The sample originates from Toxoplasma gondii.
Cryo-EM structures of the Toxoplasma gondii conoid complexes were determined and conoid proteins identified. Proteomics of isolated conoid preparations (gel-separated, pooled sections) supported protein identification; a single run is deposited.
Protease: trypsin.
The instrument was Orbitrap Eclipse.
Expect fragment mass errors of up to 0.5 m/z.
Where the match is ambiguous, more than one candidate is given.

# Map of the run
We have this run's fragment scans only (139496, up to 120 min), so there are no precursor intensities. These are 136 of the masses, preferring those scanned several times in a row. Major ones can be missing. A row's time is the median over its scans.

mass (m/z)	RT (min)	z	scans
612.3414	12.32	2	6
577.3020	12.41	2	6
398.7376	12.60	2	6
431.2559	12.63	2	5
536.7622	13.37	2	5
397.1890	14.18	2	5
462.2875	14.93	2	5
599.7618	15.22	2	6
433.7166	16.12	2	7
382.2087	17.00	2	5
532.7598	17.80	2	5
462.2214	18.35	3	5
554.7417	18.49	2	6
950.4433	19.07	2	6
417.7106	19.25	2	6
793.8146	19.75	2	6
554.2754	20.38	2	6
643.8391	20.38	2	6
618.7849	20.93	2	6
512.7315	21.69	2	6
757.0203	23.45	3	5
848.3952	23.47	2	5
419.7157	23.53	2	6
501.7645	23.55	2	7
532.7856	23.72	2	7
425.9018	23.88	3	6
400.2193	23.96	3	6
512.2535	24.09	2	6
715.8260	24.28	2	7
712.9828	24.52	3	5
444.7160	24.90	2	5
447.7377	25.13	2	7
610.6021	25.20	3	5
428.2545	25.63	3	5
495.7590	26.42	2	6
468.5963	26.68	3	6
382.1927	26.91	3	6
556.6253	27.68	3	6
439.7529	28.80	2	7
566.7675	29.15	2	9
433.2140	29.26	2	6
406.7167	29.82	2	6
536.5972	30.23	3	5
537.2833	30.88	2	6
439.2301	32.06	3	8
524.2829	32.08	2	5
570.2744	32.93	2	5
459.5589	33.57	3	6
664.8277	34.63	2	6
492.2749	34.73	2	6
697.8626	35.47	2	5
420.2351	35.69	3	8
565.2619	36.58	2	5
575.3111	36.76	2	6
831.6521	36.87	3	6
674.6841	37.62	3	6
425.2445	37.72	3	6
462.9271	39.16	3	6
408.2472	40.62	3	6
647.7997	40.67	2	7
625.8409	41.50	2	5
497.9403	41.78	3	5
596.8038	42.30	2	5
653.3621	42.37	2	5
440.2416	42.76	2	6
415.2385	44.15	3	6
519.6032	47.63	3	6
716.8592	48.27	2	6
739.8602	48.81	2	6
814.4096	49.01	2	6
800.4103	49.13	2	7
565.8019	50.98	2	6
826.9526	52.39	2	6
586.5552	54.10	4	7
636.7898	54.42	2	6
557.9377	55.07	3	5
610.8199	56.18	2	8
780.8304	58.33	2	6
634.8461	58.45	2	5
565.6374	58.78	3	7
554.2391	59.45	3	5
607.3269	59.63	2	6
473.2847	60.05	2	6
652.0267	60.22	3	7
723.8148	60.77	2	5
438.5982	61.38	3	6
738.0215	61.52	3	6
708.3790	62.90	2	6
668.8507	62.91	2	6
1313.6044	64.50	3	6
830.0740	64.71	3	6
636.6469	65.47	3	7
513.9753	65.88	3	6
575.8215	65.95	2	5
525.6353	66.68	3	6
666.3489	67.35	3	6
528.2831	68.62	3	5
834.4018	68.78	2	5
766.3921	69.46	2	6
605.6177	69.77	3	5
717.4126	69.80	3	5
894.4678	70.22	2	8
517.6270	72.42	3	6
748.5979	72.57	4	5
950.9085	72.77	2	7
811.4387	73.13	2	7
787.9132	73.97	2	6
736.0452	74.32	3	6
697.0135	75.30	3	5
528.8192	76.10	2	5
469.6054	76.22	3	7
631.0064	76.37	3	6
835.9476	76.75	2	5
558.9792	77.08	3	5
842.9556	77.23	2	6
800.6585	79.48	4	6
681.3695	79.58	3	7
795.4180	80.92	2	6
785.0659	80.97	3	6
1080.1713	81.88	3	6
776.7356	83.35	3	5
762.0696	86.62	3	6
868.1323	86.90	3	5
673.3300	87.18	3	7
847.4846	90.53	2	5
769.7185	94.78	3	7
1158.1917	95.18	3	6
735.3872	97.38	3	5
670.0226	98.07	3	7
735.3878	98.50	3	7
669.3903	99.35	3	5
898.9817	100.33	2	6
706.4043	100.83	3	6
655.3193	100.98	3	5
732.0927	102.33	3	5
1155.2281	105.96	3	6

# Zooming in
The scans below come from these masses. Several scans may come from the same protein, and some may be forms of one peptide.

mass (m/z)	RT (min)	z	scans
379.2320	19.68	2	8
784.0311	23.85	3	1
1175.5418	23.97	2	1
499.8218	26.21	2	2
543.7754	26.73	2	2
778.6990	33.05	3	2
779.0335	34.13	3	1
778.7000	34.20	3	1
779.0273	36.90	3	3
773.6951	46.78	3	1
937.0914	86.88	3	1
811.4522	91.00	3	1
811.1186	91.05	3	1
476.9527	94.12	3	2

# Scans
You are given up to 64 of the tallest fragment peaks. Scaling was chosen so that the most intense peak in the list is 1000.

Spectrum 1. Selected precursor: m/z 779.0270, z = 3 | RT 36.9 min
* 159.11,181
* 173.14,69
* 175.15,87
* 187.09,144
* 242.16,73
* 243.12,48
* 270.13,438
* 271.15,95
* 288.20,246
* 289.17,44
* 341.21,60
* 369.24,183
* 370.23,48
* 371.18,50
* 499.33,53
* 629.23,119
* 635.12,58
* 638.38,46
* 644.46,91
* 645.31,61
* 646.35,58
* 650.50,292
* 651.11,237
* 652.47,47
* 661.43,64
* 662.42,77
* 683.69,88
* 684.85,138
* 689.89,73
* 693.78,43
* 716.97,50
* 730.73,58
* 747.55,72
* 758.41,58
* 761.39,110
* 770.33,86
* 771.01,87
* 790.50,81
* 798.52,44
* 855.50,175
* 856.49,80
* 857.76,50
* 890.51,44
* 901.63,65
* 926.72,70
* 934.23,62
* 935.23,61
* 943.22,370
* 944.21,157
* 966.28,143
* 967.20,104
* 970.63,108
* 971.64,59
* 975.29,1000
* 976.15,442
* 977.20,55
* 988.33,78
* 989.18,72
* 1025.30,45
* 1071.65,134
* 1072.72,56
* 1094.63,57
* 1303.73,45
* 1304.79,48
Call: SVTVPGSEGAM[Oxidation]TMTN[Deamidated]GHSQTVAR, 0.98
Source protein: ATP synthase, putative (TGME49_226000, A0A125YRE3)
Peak annotations: 975.29 is y19++ | 270.13 is b3-H2O | 650.50 is y19+++ | 288.20 is b3 | 369.24 is b4-H2O | 159.11 is a2 | 855.50 is y8 | 187.09 is b2 | 1071.65 is y10 | 761.39 is y14++ | 970.63 is y9 | 683.69 is y20+++ or b14++ | 175.15 is y1 | 856.49 is y8 iso1 | 926.72 is y18++ | 173.14 is y3++ | 661.43 is y6 | 971.64 is y9 iso1 | 1072.72 is y10 iso1 | 370.23 is b4-H2O iso1 | 652.47 is y12++ | 1303.73 is y12 | 798.52 is y7

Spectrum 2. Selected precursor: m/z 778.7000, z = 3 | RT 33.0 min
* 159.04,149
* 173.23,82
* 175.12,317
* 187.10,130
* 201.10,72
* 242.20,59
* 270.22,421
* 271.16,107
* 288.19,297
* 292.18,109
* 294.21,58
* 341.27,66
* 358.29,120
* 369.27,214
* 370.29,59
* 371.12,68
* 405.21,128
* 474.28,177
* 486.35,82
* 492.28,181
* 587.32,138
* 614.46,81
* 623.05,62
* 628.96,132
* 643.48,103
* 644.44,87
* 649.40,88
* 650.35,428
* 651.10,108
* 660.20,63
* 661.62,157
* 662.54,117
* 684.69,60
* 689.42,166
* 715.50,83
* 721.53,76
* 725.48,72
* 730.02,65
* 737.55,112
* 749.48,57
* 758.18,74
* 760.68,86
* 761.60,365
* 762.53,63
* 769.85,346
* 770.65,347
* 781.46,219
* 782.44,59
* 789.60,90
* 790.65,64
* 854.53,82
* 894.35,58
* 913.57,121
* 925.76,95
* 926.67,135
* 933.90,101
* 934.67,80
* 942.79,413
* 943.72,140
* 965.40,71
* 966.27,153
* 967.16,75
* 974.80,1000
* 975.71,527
Relative to scan 1, this peptide measures about 0.98 Da lighter. Shared peaks include scan 1's b2, b3, y1, y3++, y6, y19++ and y19+++.
Call: SVTVPGSEGAMTM[Oxidation]TNGHSQTVAR, 0.75; else SVTVPGSEGAM[Oxidation]TMTNGHSQTVAR, 0.20
Too few site-determining ions to place the modification firmly.
Source protein: ATP synthase, putative (TGME49_226000, A0A125YRE3)
Peak annotations under the best match: 974.80 is y19++ | 650.35 is y19+++ | 270.22 is b3-H2O | 175.12 is y1 | 288.19 is b3 | 369.27 is b4-H2O | 661.62 is y6 | 159.04 is a2 | 187.10 is b2 | 789.60 is y15++ | 173.23 is y3++ | 725.48 is y13++ | 965.40 is y19-H2O++ | 370.29 is b4-H2O iso1

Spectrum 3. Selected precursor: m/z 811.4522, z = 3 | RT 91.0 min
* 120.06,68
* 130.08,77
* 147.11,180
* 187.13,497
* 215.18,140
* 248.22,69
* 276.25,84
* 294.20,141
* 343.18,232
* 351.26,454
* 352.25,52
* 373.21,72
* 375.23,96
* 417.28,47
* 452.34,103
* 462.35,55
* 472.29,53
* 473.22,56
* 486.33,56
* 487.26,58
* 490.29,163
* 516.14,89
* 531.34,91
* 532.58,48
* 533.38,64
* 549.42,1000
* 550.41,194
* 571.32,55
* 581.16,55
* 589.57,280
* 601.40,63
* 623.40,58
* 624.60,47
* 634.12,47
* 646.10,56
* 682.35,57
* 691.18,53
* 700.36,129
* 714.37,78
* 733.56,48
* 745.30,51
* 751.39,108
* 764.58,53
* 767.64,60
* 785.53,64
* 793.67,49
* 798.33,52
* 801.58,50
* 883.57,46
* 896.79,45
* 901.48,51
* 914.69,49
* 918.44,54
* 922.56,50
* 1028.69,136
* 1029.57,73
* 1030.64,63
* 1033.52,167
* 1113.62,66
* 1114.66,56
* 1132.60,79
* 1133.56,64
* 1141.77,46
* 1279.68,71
Call: IPGLIHVSNVM[Oxidation]LIDQAIDLPTR with an M+1 precursor, 0.99
Source protein: Large ribosomal subunit protein uL24c (RPL24, A0A125YTV4)
Peak annotations: 187.13 is y3++ | 589.57 is b11++ | 1028.69 is y9 | 516.14 is b10++ | 276.25 is y2 | 714.37 is y6 | 1029.57 is y9 iso1 | 373.21 is y3 | 785.53 is y7 | 601.40 is y5 | 486.33 is y4 | 646.10 is b12++ | 571.32 is y10++ | 1141.77 is y10

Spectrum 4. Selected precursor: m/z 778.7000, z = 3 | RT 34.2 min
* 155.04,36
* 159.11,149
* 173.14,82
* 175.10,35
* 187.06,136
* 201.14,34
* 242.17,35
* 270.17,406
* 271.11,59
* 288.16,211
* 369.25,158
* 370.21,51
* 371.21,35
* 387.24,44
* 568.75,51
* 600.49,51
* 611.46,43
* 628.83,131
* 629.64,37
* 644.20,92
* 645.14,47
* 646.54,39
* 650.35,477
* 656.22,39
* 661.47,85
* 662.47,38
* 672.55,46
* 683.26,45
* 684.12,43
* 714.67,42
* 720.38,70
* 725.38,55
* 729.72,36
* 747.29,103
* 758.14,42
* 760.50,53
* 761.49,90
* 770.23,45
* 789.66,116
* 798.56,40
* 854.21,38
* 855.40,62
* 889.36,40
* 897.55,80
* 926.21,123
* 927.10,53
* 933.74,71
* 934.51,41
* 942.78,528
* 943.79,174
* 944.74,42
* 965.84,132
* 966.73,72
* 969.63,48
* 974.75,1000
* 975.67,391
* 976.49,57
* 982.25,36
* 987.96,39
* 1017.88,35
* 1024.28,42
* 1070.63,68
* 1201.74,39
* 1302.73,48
Relative to scan 1, the neutral mass is about 0.98 Da lighter. The peaks in common include scan 1's b2, b3, y1, y3++, y6, y7, y8 and y19+++.
Call: SVTVPGSEGAM[Oxidation]TMTNGHSQTVAR, 0.85; else SVTVPGSEGAMTM[Oxidation]TNGHSQTVAR, 0.10
Too few site-determining ions to place the modification firmly.
Source protein: ATP synthase, putative (TGME49_226000, A0A125YRE3)
Peak annotations under the best match: 974.75 is y19++ | 650.35 is y19+++ | 270.17 is b3-H2O | 288.16 is b3 | 369.25 is b4-H2O | 159.11 is a2 | 187.06 is b2 | 965.84 is y19-H2O++ or y19-NH3++ | 926.21 is y18++ | 789.66 is y15++ | 644.20 is y19-H2O+++ or y6-NH3 | 661.47 is y6 | 173.14 is y3++ | 897.55 is y17++ | 1070.63 is y10 | 855.40 is y8 | 725.38 is y13++ | 370.21 is b4-H2O iso1 | 969.63 is y9 | 1302.73 is y12 | 387.24 is b4 | 1024.28 is y20++ | 798.56 is y7 | 1201.74 is y11 | 854.21 is y16++ | 662.47 is y6 iso1 | 175.10 is y1

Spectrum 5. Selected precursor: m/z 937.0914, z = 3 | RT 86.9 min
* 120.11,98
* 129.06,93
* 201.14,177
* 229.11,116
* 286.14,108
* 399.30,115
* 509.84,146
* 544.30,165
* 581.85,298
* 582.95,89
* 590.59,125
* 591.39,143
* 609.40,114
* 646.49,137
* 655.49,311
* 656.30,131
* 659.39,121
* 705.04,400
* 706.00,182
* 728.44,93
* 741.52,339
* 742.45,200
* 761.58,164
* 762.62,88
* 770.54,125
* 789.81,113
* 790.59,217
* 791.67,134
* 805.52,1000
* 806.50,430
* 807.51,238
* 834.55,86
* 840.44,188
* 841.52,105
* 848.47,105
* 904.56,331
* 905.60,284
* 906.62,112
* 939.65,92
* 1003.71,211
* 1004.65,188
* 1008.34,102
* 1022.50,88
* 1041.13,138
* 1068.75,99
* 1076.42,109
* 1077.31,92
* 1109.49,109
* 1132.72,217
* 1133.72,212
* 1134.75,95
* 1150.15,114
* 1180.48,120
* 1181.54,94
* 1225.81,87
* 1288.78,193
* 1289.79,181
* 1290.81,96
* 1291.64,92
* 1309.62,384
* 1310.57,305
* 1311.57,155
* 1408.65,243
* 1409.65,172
Call: SPEDDSGC[Carbamidomethyl]C[Carbamidomethyl]TAEVLGVEVVPVSM[Oxidation]LDK, 0.98
Source protein: ATP synthase, putative (TGME49_226000, A0A125YRE3)
Peak annotations: 805.52 is y7 | 806.50 is y7 iso1 | 705.04 is b13++ | 1309.62 is b12 | 904.56 is y8 | 655.49 is b12++ | 1310.57 is b12 iso1 | 1408.65 is b13 | 1132.72 is y10 | 1003.71 is y9 | 1288.78 is y12 | 1289.79 is y12 iso1 | 1409.65 is b13 iso1 | 544.30 is b5 | 761.58 is b14++ | 591.39 is y5-H2O | 1180.48 is b11 | 609.40 is y5 | 789.81 is b15++ | 1109.49 is b10 | 848.47 is b8 | 1008.34 is b9 | 1181.54 is b11 iso1

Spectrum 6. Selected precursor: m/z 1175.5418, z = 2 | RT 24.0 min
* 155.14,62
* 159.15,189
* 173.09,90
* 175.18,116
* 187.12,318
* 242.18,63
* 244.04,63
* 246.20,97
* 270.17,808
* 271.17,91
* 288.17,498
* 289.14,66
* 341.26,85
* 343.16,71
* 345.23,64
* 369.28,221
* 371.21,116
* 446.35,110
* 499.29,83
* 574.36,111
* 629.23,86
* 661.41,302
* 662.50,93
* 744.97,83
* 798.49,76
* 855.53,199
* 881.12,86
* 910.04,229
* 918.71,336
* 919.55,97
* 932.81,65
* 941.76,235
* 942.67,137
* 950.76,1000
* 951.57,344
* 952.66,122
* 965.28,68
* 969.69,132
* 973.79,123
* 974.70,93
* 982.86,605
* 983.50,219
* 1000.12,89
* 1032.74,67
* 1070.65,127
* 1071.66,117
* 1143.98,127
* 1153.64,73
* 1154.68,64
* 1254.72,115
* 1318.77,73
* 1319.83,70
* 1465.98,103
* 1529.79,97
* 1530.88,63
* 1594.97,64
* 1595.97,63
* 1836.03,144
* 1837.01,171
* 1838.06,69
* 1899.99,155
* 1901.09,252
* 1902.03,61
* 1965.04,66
Against scan 4, the neutral mass is about 15.99 Da heavier. Shared peaks include scan 4's b2, b3, y1, y6, y7, y8, y9 and y10. Shifted by that mass, divided by the ion's charge: scan 4's y12 to 1318.77, y19++ to 982.86.
Call: SVTVPGSEGAM[Oxidation]TM[Oxidation]TNGHSQTVAR, 0.99
Source protein: ATP synthase, putative (TGME49_226000, A0A125YRE3)
Peak annotations: 270.17 is b3-H2O | 982.86 is y19++ | 288.17 is b3 | 187.12 is b2 | 661.41 is y6 | 369.28 is b4-H2O | 855.53 is y8 | 159.15 is a2 | 969.69 is y9 | 1070.65 is y10 | 175.18 is y1 | 574.36 is y5 | 446.35 is y4 | 246.20 is y2 | 662.50 is y6 iso1 | 798.49 is y7 | 1318.77 is y12 | 1319.83 is y12 iso1 | 345.23 is y3

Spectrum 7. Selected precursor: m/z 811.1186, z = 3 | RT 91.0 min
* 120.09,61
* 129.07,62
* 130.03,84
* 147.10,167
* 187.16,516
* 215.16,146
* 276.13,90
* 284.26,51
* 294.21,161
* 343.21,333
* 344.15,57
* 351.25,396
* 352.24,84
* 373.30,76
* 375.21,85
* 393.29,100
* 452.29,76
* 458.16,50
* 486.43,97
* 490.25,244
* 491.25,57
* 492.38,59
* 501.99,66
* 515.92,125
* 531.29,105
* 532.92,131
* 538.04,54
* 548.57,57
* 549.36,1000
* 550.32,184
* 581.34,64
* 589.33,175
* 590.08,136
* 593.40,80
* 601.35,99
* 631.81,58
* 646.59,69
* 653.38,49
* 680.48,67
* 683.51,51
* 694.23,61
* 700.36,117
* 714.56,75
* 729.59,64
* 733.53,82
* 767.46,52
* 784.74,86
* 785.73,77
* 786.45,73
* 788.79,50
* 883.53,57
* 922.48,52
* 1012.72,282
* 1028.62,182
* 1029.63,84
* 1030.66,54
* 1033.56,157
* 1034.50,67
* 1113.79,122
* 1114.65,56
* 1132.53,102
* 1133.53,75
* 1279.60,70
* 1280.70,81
Call: IPGLIHVSNVM[Oxidation]LIDQAIDLPTR, 0.90
Source protein: Large ribosomal subunit protein uL24c (RPL24, A0A125YTV4)
Peak annotations: 187.16 is y3++ | 1012.72 is b10-H2O | 1028.62 is y9 | 589.33 is b11++ | 515.92 is b10++ | 393.29 is y7++ | 601.35 is y5 | 486.43 is y4 | 276.13 is y2 | 1029.63 is y9 iso1 | 373.30 is y3 | 714.56 is y6 | 767.46 is y7-H2O

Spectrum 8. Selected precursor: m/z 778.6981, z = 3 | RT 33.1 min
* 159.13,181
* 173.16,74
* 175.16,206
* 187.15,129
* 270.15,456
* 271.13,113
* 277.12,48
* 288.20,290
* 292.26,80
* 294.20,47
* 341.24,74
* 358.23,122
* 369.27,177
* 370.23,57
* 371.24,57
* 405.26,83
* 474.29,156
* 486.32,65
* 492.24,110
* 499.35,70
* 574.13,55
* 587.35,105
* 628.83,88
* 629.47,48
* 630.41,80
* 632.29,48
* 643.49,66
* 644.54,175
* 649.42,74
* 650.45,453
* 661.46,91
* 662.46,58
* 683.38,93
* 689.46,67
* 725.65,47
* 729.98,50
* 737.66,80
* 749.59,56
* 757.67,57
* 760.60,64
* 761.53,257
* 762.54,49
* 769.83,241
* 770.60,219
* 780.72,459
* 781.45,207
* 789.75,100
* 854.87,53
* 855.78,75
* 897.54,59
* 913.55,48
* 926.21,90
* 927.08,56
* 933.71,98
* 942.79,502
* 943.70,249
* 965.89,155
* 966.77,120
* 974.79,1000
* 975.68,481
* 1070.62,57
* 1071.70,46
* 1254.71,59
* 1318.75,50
The same precursor as scan 4. A modification may sit on another residue here, which would move the fragments between the two sites. Recurring here: that scan's y6, y10, y13++, y15++, y17++, y18++, y19++ and y19+++.
Call: SVTVPGSEGAMTM[Oxidation]TNGHSQTVAR, 0.75; else SVTVPGSEGAM[Oxidation]TMTNGHSQTVAR, 0.20
Too few site-determining ions to place the modification firmly.
Source protein: ATP synthase, putative (TGME49_226000, A0A125YRE3)
Peak annotations under the best match: 974.79 is y19++ | 270.15 is b3-H2O | 650.45 is y19+++ | 288.20 is b3 | 781.45 is y7-NH3 | 175.16 is y1 | 159.13 is a2 | 369.27 is b4-H2O | 187.15 is b2 | 789.75 is y15++ | 683.38 is b14++ or y20+++ | 661.46 is y6 | 926.21 is y18++ | 173.16 is y3++ | 643.49 is y6-H2O | 897.54 is y17++ | 370.23 is b4-H2O iso1 | 1070.62 is y10 | 1318.75 is y12 | 725.65 is y13++ | 1071.70 is y10 iso1

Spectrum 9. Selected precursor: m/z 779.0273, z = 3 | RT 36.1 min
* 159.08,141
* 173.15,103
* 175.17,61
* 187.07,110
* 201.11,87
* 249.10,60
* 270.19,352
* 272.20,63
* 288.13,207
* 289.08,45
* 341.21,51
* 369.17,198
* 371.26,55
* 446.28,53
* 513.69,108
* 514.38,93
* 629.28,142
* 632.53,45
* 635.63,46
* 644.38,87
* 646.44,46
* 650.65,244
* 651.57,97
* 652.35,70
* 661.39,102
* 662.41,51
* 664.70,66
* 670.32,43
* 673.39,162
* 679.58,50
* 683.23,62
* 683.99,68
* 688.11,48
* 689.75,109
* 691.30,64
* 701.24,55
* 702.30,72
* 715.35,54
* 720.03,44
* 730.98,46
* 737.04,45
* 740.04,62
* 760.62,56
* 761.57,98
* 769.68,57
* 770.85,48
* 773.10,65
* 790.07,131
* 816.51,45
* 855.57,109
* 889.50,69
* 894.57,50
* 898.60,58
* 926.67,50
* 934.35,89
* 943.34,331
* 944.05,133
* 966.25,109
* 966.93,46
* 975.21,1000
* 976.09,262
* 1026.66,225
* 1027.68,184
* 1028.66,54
The same precursor as scan 1. The peaks in common include scan 1's y1, y3++, y6, y8, y14++, y18++, y19++ and y19+++.
Call: SVTVPGSEGAM[Oxidation]TMTN[Deamidated]GHSQTVAR, 0.65; else SVTVPGSEGAMTM[Oxidation]TN[Deamidated]GHSQTVAR, 0.25
Too few site-determining ions to place the modification firmly.
Source protein: ATP synthase, putative (TGME49_226000, A0A125YRE3)
Peak annotations under the best match: 975.21 is y19++ | 270.19 is b3-H2O | 650.65 is y19+++ | 288.13 is b3 | 369.17 is b4-H2O | 159.08 is a2 | 790.07 is y15++ | 187.07 is b2 | 855.57 is y8 | 173.15 is y3++ | 661.39 is y6 | 761.57 is y14++ | 175.17 is y1 | 446.28 is y4 | 662.41 is y6 iso1 | 926.67 is y18++

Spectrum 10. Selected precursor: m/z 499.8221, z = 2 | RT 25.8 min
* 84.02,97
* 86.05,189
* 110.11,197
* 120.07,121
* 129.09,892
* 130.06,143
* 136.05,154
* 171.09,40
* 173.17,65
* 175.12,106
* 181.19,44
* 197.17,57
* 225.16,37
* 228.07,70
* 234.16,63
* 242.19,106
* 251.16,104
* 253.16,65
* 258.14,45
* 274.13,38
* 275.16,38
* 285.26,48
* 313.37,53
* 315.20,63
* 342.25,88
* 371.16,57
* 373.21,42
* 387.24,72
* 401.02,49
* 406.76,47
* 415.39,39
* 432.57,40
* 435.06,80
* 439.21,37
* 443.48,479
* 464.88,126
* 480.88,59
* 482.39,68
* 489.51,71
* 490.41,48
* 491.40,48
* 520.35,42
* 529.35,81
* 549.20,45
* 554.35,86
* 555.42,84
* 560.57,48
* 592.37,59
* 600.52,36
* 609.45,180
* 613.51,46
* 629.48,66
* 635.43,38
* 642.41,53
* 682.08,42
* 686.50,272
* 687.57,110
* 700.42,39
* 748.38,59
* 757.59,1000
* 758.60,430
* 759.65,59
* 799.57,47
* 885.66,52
Call: LKAGEIIVR, 0.99
Source protein: ATP synthase, putative (TGME49_226000, A0A125YRE3)
Peak annotations: 757.59 is y7 | 443.48 is y8++ | 758.60 is y7 iso1 | 686.50 is y6 | 687.57 is y6 iso1 | 242.19 is b2 | 175.12 is y1 | 251.16 is y4++ | 342.25 is a4 | 387.24 is y3 | 629.48 is y5 | 315.20 is y5++ | 313.37 is b3 | 885.66 is y8 | 285.26 is a3 | 274.13 is y2 | 225.16 is b2-NH3

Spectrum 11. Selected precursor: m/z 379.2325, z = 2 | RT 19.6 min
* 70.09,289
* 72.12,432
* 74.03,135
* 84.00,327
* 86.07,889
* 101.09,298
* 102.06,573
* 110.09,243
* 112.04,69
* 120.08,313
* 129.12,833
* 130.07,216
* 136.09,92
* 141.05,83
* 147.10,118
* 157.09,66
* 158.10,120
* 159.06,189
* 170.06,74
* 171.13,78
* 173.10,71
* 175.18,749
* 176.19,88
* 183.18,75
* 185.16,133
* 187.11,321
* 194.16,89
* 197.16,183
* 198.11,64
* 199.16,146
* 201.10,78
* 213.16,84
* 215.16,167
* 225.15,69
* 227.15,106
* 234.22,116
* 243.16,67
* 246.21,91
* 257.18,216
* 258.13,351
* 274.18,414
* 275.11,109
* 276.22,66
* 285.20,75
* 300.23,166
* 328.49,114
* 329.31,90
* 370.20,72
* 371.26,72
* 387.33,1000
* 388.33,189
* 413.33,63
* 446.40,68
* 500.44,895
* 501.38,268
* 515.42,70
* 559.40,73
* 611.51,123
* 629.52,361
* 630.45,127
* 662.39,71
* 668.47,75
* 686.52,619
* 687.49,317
Compared with scan 10, the neutral mass is about 241.18 Da lighter. The peaks in common include scan 10's y1, y2, y3, y5 and y6.
Call: AGEIIVR, 0.99
Source protein: ATP synthase, putative (TGME49_226000, A0A125YRE3)
Peak annotations: 387.33 is y3 | 500.44 is y4 | 86.07 is imm. L/I | 129.12 is b2 | 175.18 is y1 | 686.52 is y6 | 72.12 is imm. V | 274.18 is y2 | 629.52 is y5 | 258.13 is b3 | 687.49 is y6 iso1 | 101.09 is a2 | 501.38 is y4 iso1 | 257.18 is y2-NH3 | 388.33 is y3 iso1 | 630.45 is y5 iso1 | 668.47 is y6-H2O | 371.26 is b4 | 157.09 is y1-H2O

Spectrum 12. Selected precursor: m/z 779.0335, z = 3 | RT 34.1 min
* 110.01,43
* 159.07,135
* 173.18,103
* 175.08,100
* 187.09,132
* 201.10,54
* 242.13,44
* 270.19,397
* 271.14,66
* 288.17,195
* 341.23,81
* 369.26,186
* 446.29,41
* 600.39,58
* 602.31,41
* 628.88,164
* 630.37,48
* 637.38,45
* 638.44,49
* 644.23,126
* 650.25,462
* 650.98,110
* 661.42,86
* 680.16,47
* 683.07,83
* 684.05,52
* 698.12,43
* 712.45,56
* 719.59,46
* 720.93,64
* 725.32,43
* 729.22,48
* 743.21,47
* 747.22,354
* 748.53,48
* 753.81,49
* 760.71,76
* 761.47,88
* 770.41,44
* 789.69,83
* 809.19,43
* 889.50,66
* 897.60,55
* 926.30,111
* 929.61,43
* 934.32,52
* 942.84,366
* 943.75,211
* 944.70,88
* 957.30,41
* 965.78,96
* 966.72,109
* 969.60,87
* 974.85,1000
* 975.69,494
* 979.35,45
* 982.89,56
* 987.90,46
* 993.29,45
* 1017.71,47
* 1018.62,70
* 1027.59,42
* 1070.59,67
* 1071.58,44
Call: SVTVPGSEGAMTM[Oxidation]TNGHSQTVAR with an M+1 precursor, 0.60; else SVTVPGSEGAM[Oxidation]TMTNGHSQTVAR with an M+1 precursor, 0.35
Too few site-determining ions to place the modification firmly.
Source protein: ATP synthase, putative (TGME49_226000, A0A125YRE3)
Peak annotations under the best match: 974.85 is y19++ | 650.25 is y19+++ | 270.19 is b3-H2O | 288.17 is b3 | 369.26 is b4-H2O | 159.07 is a2 | 187.09 is b2 | 926.30 is y18++ | 650.98 is y12-H2O++ | 173.18 is y3++ | 175.08 is y1 | 969.60 is y9 | 661.42 is y6 | 683.07 is y20+++ or b14++ | 789.69 is y15++ | 1070.59 is y10 | 897.60 is y17++ | 110.01 is imm. H | 725.32 is y13++ | 446.29 is y4

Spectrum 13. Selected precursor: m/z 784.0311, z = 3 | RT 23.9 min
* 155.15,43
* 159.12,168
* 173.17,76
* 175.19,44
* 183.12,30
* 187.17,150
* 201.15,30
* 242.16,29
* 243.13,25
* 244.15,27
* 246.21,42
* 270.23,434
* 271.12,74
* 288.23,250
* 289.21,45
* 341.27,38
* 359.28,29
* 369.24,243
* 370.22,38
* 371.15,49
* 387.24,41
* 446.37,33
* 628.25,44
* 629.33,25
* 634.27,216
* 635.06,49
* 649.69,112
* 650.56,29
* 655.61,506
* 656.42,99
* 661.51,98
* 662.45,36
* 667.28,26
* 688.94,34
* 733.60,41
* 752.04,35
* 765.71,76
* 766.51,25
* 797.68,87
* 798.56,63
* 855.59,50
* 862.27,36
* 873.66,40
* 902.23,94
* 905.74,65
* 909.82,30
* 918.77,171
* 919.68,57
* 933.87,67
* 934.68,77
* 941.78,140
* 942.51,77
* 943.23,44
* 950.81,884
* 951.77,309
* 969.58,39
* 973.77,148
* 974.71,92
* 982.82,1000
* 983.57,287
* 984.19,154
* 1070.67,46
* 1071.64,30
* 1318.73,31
Same neutral mass as scan 6, in a different charge state and at about the same time. Recurring here: scan 6's y2, y4, y6, y8, y9, y10, y12 and y19++.
Call: SVTVPGSEGAM[Oxidation]TM[Oxidation]TNGHSQTVAR, 0.99
Source protein: ATP synthase, putative (TGME49_226000, A0A125YRE3)
Peak annotations: 982.82 is y19++ | 655.61 is y19+++ | 270.23 is b3-H2O | 288.23 is b3 | 369.24 is b4-H2O | 159.12 is a2 | 187.17 is b2 | 973.77 is y19-H2O++ | 649.69 is y19-H2O+++ or y19-NH3+++ | 661.51 is y6 | 797.68 is y15++ | 173.17 is y3++ | 933.87 is y18++ | 905.74 is y17++ | 855.59 is y8 | 1070.67 is y10 | 175.19 is y1 | 628.25 is b7 | 246.21 is y2 | 387.24 is b4 | 733.60 is y13++ | 969.58 is y9 | 370.22 is b4-H2O iso1 | 662.45 is y6 iso1 | 446.37 is y4 | 1318.73 is y12 | 1071.64 is y10 iso1

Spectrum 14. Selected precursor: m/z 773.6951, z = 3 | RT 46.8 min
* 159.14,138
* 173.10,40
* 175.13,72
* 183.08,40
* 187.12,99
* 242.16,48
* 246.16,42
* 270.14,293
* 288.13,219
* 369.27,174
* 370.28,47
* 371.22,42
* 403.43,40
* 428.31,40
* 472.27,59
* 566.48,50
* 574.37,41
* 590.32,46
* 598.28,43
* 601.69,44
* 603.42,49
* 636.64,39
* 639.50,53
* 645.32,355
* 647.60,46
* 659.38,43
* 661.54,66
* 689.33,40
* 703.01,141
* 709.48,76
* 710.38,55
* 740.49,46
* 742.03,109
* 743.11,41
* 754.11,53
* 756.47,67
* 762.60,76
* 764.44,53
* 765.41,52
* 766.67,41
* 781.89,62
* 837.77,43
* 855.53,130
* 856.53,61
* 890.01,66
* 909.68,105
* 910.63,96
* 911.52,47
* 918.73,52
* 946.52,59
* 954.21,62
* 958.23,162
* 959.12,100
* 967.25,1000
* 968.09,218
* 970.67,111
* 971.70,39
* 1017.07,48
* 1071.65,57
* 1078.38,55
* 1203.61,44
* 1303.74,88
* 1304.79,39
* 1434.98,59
Compared with scan 1, this peptide measures about 16.00 Da lighter. The peaks in common include scan 1's b2, b3, y1, y6, y8, y9, y10 and y12. Moved by the same mass, divided by the ion's charge: that scan's y18++ to 918.73, y19++ to 967.25, y19+++ to 645.32.
Call: SVTVPGSEGAMTMTN[Deamidated]GHSQTVAR, 0.98
Source protein: ATP synthase, putative (TGME49_226000, A0A125YRE3)
Peak annotations: 967.25 is y19++ | 645.32 is y19+++ | 270.14 is b3-H2O | 288.13 is b3 | 369.27 is b4-H2O | 958.23 is y19-H2O++ | 159.14 is a2 | 855.53 is y8 | 970.67 is y9 | 909.68 is y18-H2O++ | 187.12 is b2 | 1303.74 is y12 | 175.13 is y1 | 661.54 is y6 | 890.01 is y17++ | 781.89 is y15++ | 856.53 is y8 iso1 | 1071.65 is y10 | 918.73 is y18++ | 370.28 is b4-H2O iso1 | 246.16 is y2 | 574.37 is y5 | 1304.79 is y12 iso1 | 971.70 is y9 iso1

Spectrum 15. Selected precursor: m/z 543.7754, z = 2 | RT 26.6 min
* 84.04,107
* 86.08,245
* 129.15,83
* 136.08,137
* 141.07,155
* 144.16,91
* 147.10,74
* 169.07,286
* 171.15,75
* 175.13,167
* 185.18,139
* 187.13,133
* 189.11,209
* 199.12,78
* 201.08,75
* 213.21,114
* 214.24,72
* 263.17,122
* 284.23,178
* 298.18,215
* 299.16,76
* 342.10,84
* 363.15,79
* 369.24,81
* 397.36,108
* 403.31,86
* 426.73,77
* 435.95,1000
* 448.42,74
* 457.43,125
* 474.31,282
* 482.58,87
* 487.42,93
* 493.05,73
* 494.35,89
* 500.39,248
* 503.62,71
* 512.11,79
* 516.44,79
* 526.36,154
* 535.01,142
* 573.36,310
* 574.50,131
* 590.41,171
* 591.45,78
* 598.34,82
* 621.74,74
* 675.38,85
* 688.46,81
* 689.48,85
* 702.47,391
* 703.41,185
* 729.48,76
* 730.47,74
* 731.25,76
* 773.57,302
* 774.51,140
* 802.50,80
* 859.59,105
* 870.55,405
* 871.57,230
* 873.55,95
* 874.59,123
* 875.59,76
Call: DTPAEVAVER, 0.98
Source protein: Large ribosomal subunit protein uL24c (RPL24, A0A125YTV4)
Peak annotations: 435.95 is y8++ | 870.55 is y8 | 702.47 is y6 | 573.36 is y5 | 773.57 is y7 | 474.31 is y4 | 871.57 is y8 iso1 | 189.11 is a2 | 703.41 is y6 iso1 | 175.13 is y1 | 535.01 is precursor-H2O++ | 774.51 is y7 iso1 | 574.50 is y5 iso1 | 403.31 is y3 | 199.12 is b2-H2O

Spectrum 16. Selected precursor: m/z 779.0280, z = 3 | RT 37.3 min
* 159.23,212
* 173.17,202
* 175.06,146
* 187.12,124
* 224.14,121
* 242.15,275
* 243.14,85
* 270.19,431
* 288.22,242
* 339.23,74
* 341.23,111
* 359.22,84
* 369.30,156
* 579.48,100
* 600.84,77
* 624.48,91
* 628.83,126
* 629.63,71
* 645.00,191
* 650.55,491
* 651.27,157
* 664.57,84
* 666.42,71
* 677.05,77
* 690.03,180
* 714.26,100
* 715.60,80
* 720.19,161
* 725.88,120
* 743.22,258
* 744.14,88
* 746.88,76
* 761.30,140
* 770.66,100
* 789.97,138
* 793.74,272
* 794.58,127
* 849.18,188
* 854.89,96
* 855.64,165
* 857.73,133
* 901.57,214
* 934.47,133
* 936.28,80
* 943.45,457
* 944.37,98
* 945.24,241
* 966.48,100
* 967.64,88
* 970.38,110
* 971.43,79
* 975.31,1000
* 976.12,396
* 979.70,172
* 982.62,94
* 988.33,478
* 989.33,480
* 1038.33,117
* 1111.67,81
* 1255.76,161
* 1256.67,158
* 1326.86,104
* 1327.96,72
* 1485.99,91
Same precursor as scan 1 and at about the same time. Shared peaks include scan 1's b3, y1, y3++, y8, y9, y14++, y19++ and y19+++.
Call: SVTVPGSEGAM[Oxidation]TMTN[Deamidated]GHSQTVAR, 0.95
Source protein: ATP synthase, putative (TGME49_226000, A0A125YRE3)
Peak annotations: 975.31 is y19++ | 650.55 is y19+++ | 270.19 is b3-H2O | 288.22 is b3 | 945.24 is b19++ | 159.23 is a2 | 173.17 is y3++ | 855.64 is y8 | 369.30 is b4-H2O | 175.06 is y1 | 761.30 is y14++ | 789.97 is y15++ | 187.12 is b2 | 725.88 is y13++ | 970.38 is y9 | 359.22 is a4 | 971.43 is y9 iso1

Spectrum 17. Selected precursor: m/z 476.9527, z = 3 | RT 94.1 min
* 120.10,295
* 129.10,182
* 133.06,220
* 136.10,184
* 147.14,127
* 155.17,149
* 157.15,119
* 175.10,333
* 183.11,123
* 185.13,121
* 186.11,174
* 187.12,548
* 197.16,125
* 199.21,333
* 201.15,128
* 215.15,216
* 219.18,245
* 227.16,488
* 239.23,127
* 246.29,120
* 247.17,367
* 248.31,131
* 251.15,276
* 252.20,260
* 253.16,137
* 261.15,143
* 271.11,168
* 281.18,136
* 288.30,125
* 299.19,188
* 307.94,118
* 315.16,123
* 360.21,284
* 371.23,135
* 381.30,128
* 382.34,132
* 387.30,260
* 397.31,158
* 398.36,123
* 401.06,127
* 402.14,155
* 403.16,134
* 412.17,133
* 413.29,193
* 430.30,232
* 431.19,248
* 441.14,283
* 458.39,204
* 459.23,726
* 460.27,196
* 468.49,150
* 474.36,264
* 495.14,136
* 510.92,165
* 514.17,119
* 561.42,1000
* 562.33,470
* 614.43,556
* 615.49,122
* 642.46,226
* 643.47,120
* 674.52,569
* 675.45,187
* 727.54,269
Call: TLLGQELLSSVIR, 0.99
Source protein: ATP synthase, putative (TGME49_226000, A0A125YRE3)
Peak annotations: 561.42 is y5 | 459.23 is y8++ | 674.52 is y6 | 187.12 is a2 | 562.33 is y5 iso1 | 175.10 is y1 | 474.36 is y4 | 387.30 is y3 | 642.46 is b6 | 215.15 is b2 | 675.45 is y6 iso1 | 197.16 is b2-H2O | 288.30 is y2 | 643.47 is b6 iso1 | 157.15 is y1-H2O

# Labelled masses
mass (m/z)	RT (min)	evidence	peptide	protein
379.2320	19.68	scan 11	AGEIIVR	ATP synthase, putative (A0A125YRE3)
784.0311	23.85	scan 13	SVTVPGSEGAM[Oxidation]TM[Oxidation]TNGHSQTVAR	ATP synthase, putative (A0A125YRE3)
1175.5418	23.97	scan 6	SVTVPGSEGAM[Oxidation]TM[Oxidation]TNGHSQTVAR	ATP synthase, putative (A0A125YRE3)
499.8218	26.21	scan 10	LKAGEIIVR	ATP synthase, putative (A0A125YRE3)
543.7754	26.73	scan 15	DTPAEVAVER	RPL24
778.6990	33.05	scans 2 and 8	SVTVPGSEGAMTM[Oxidation]TNGHSQTVAR (site uncertain)	ATP synthase, putative (A0A125YRE3)
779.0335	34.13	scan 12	SVTVPGSEGAMTM[Oxidation]TNGHSQTVAR with an M+1 precursor (site uncertain)	ATP synthase, putative (A0A125YRE3)
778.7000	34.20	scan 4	SVTVPGSEGAM[Oxidation]TMTNGHSQTVAR (site uncertain)	ATP synthase, putative (A0A125YRE3)
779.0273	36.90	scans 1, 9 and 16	SVTVPGSEGAM[Oxidation]TMTN[Deamidated]GHSQTVAR	ATP synthase, putative (A0A125YRE3)
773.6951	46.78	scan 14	SVTVPGSEGAMTMTN[Deamidated]GHSQTVAR	ATP synthase, putative (A0A125YRE3)
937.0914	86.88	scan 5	SPEDDSGC[Carbamidomethyl]C[Carbamidomethyl]TAEVLGVEVVPVSM[Oxidation]LDK	ATP synthase, putative (A0A125YRE3)
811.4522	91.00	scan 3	IPGLIHVSNVM[Oxidation]LIDQAIDLPTR with an M+1 precursor	RPL24
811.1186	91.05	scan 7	IPGLIHVSNVM[Oxidation]LIDQAIDLPTR	RPL24
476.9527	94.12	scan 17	TLLGQELLSSVIR	ATP synthase, putative (A0A125YRE3)

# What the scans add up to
- Scans 1, 2, 4, 5, 6, 8, 9, 10, 11, 12, 13, 14, 16 and 17: 5 peptides of ATP synthase, putative (TGME49_226000, A0A125YRE3). These scans cover residues 64-95, 117-142 and 168-180 of its 183 residues.
- Scans 3, 7 and 15: 2 peptides of Large ribosomal subunit protein uL24c (RPL24, A0A125YTV4). These scans cover residues 315-336 and 403-412 of its 438 residues.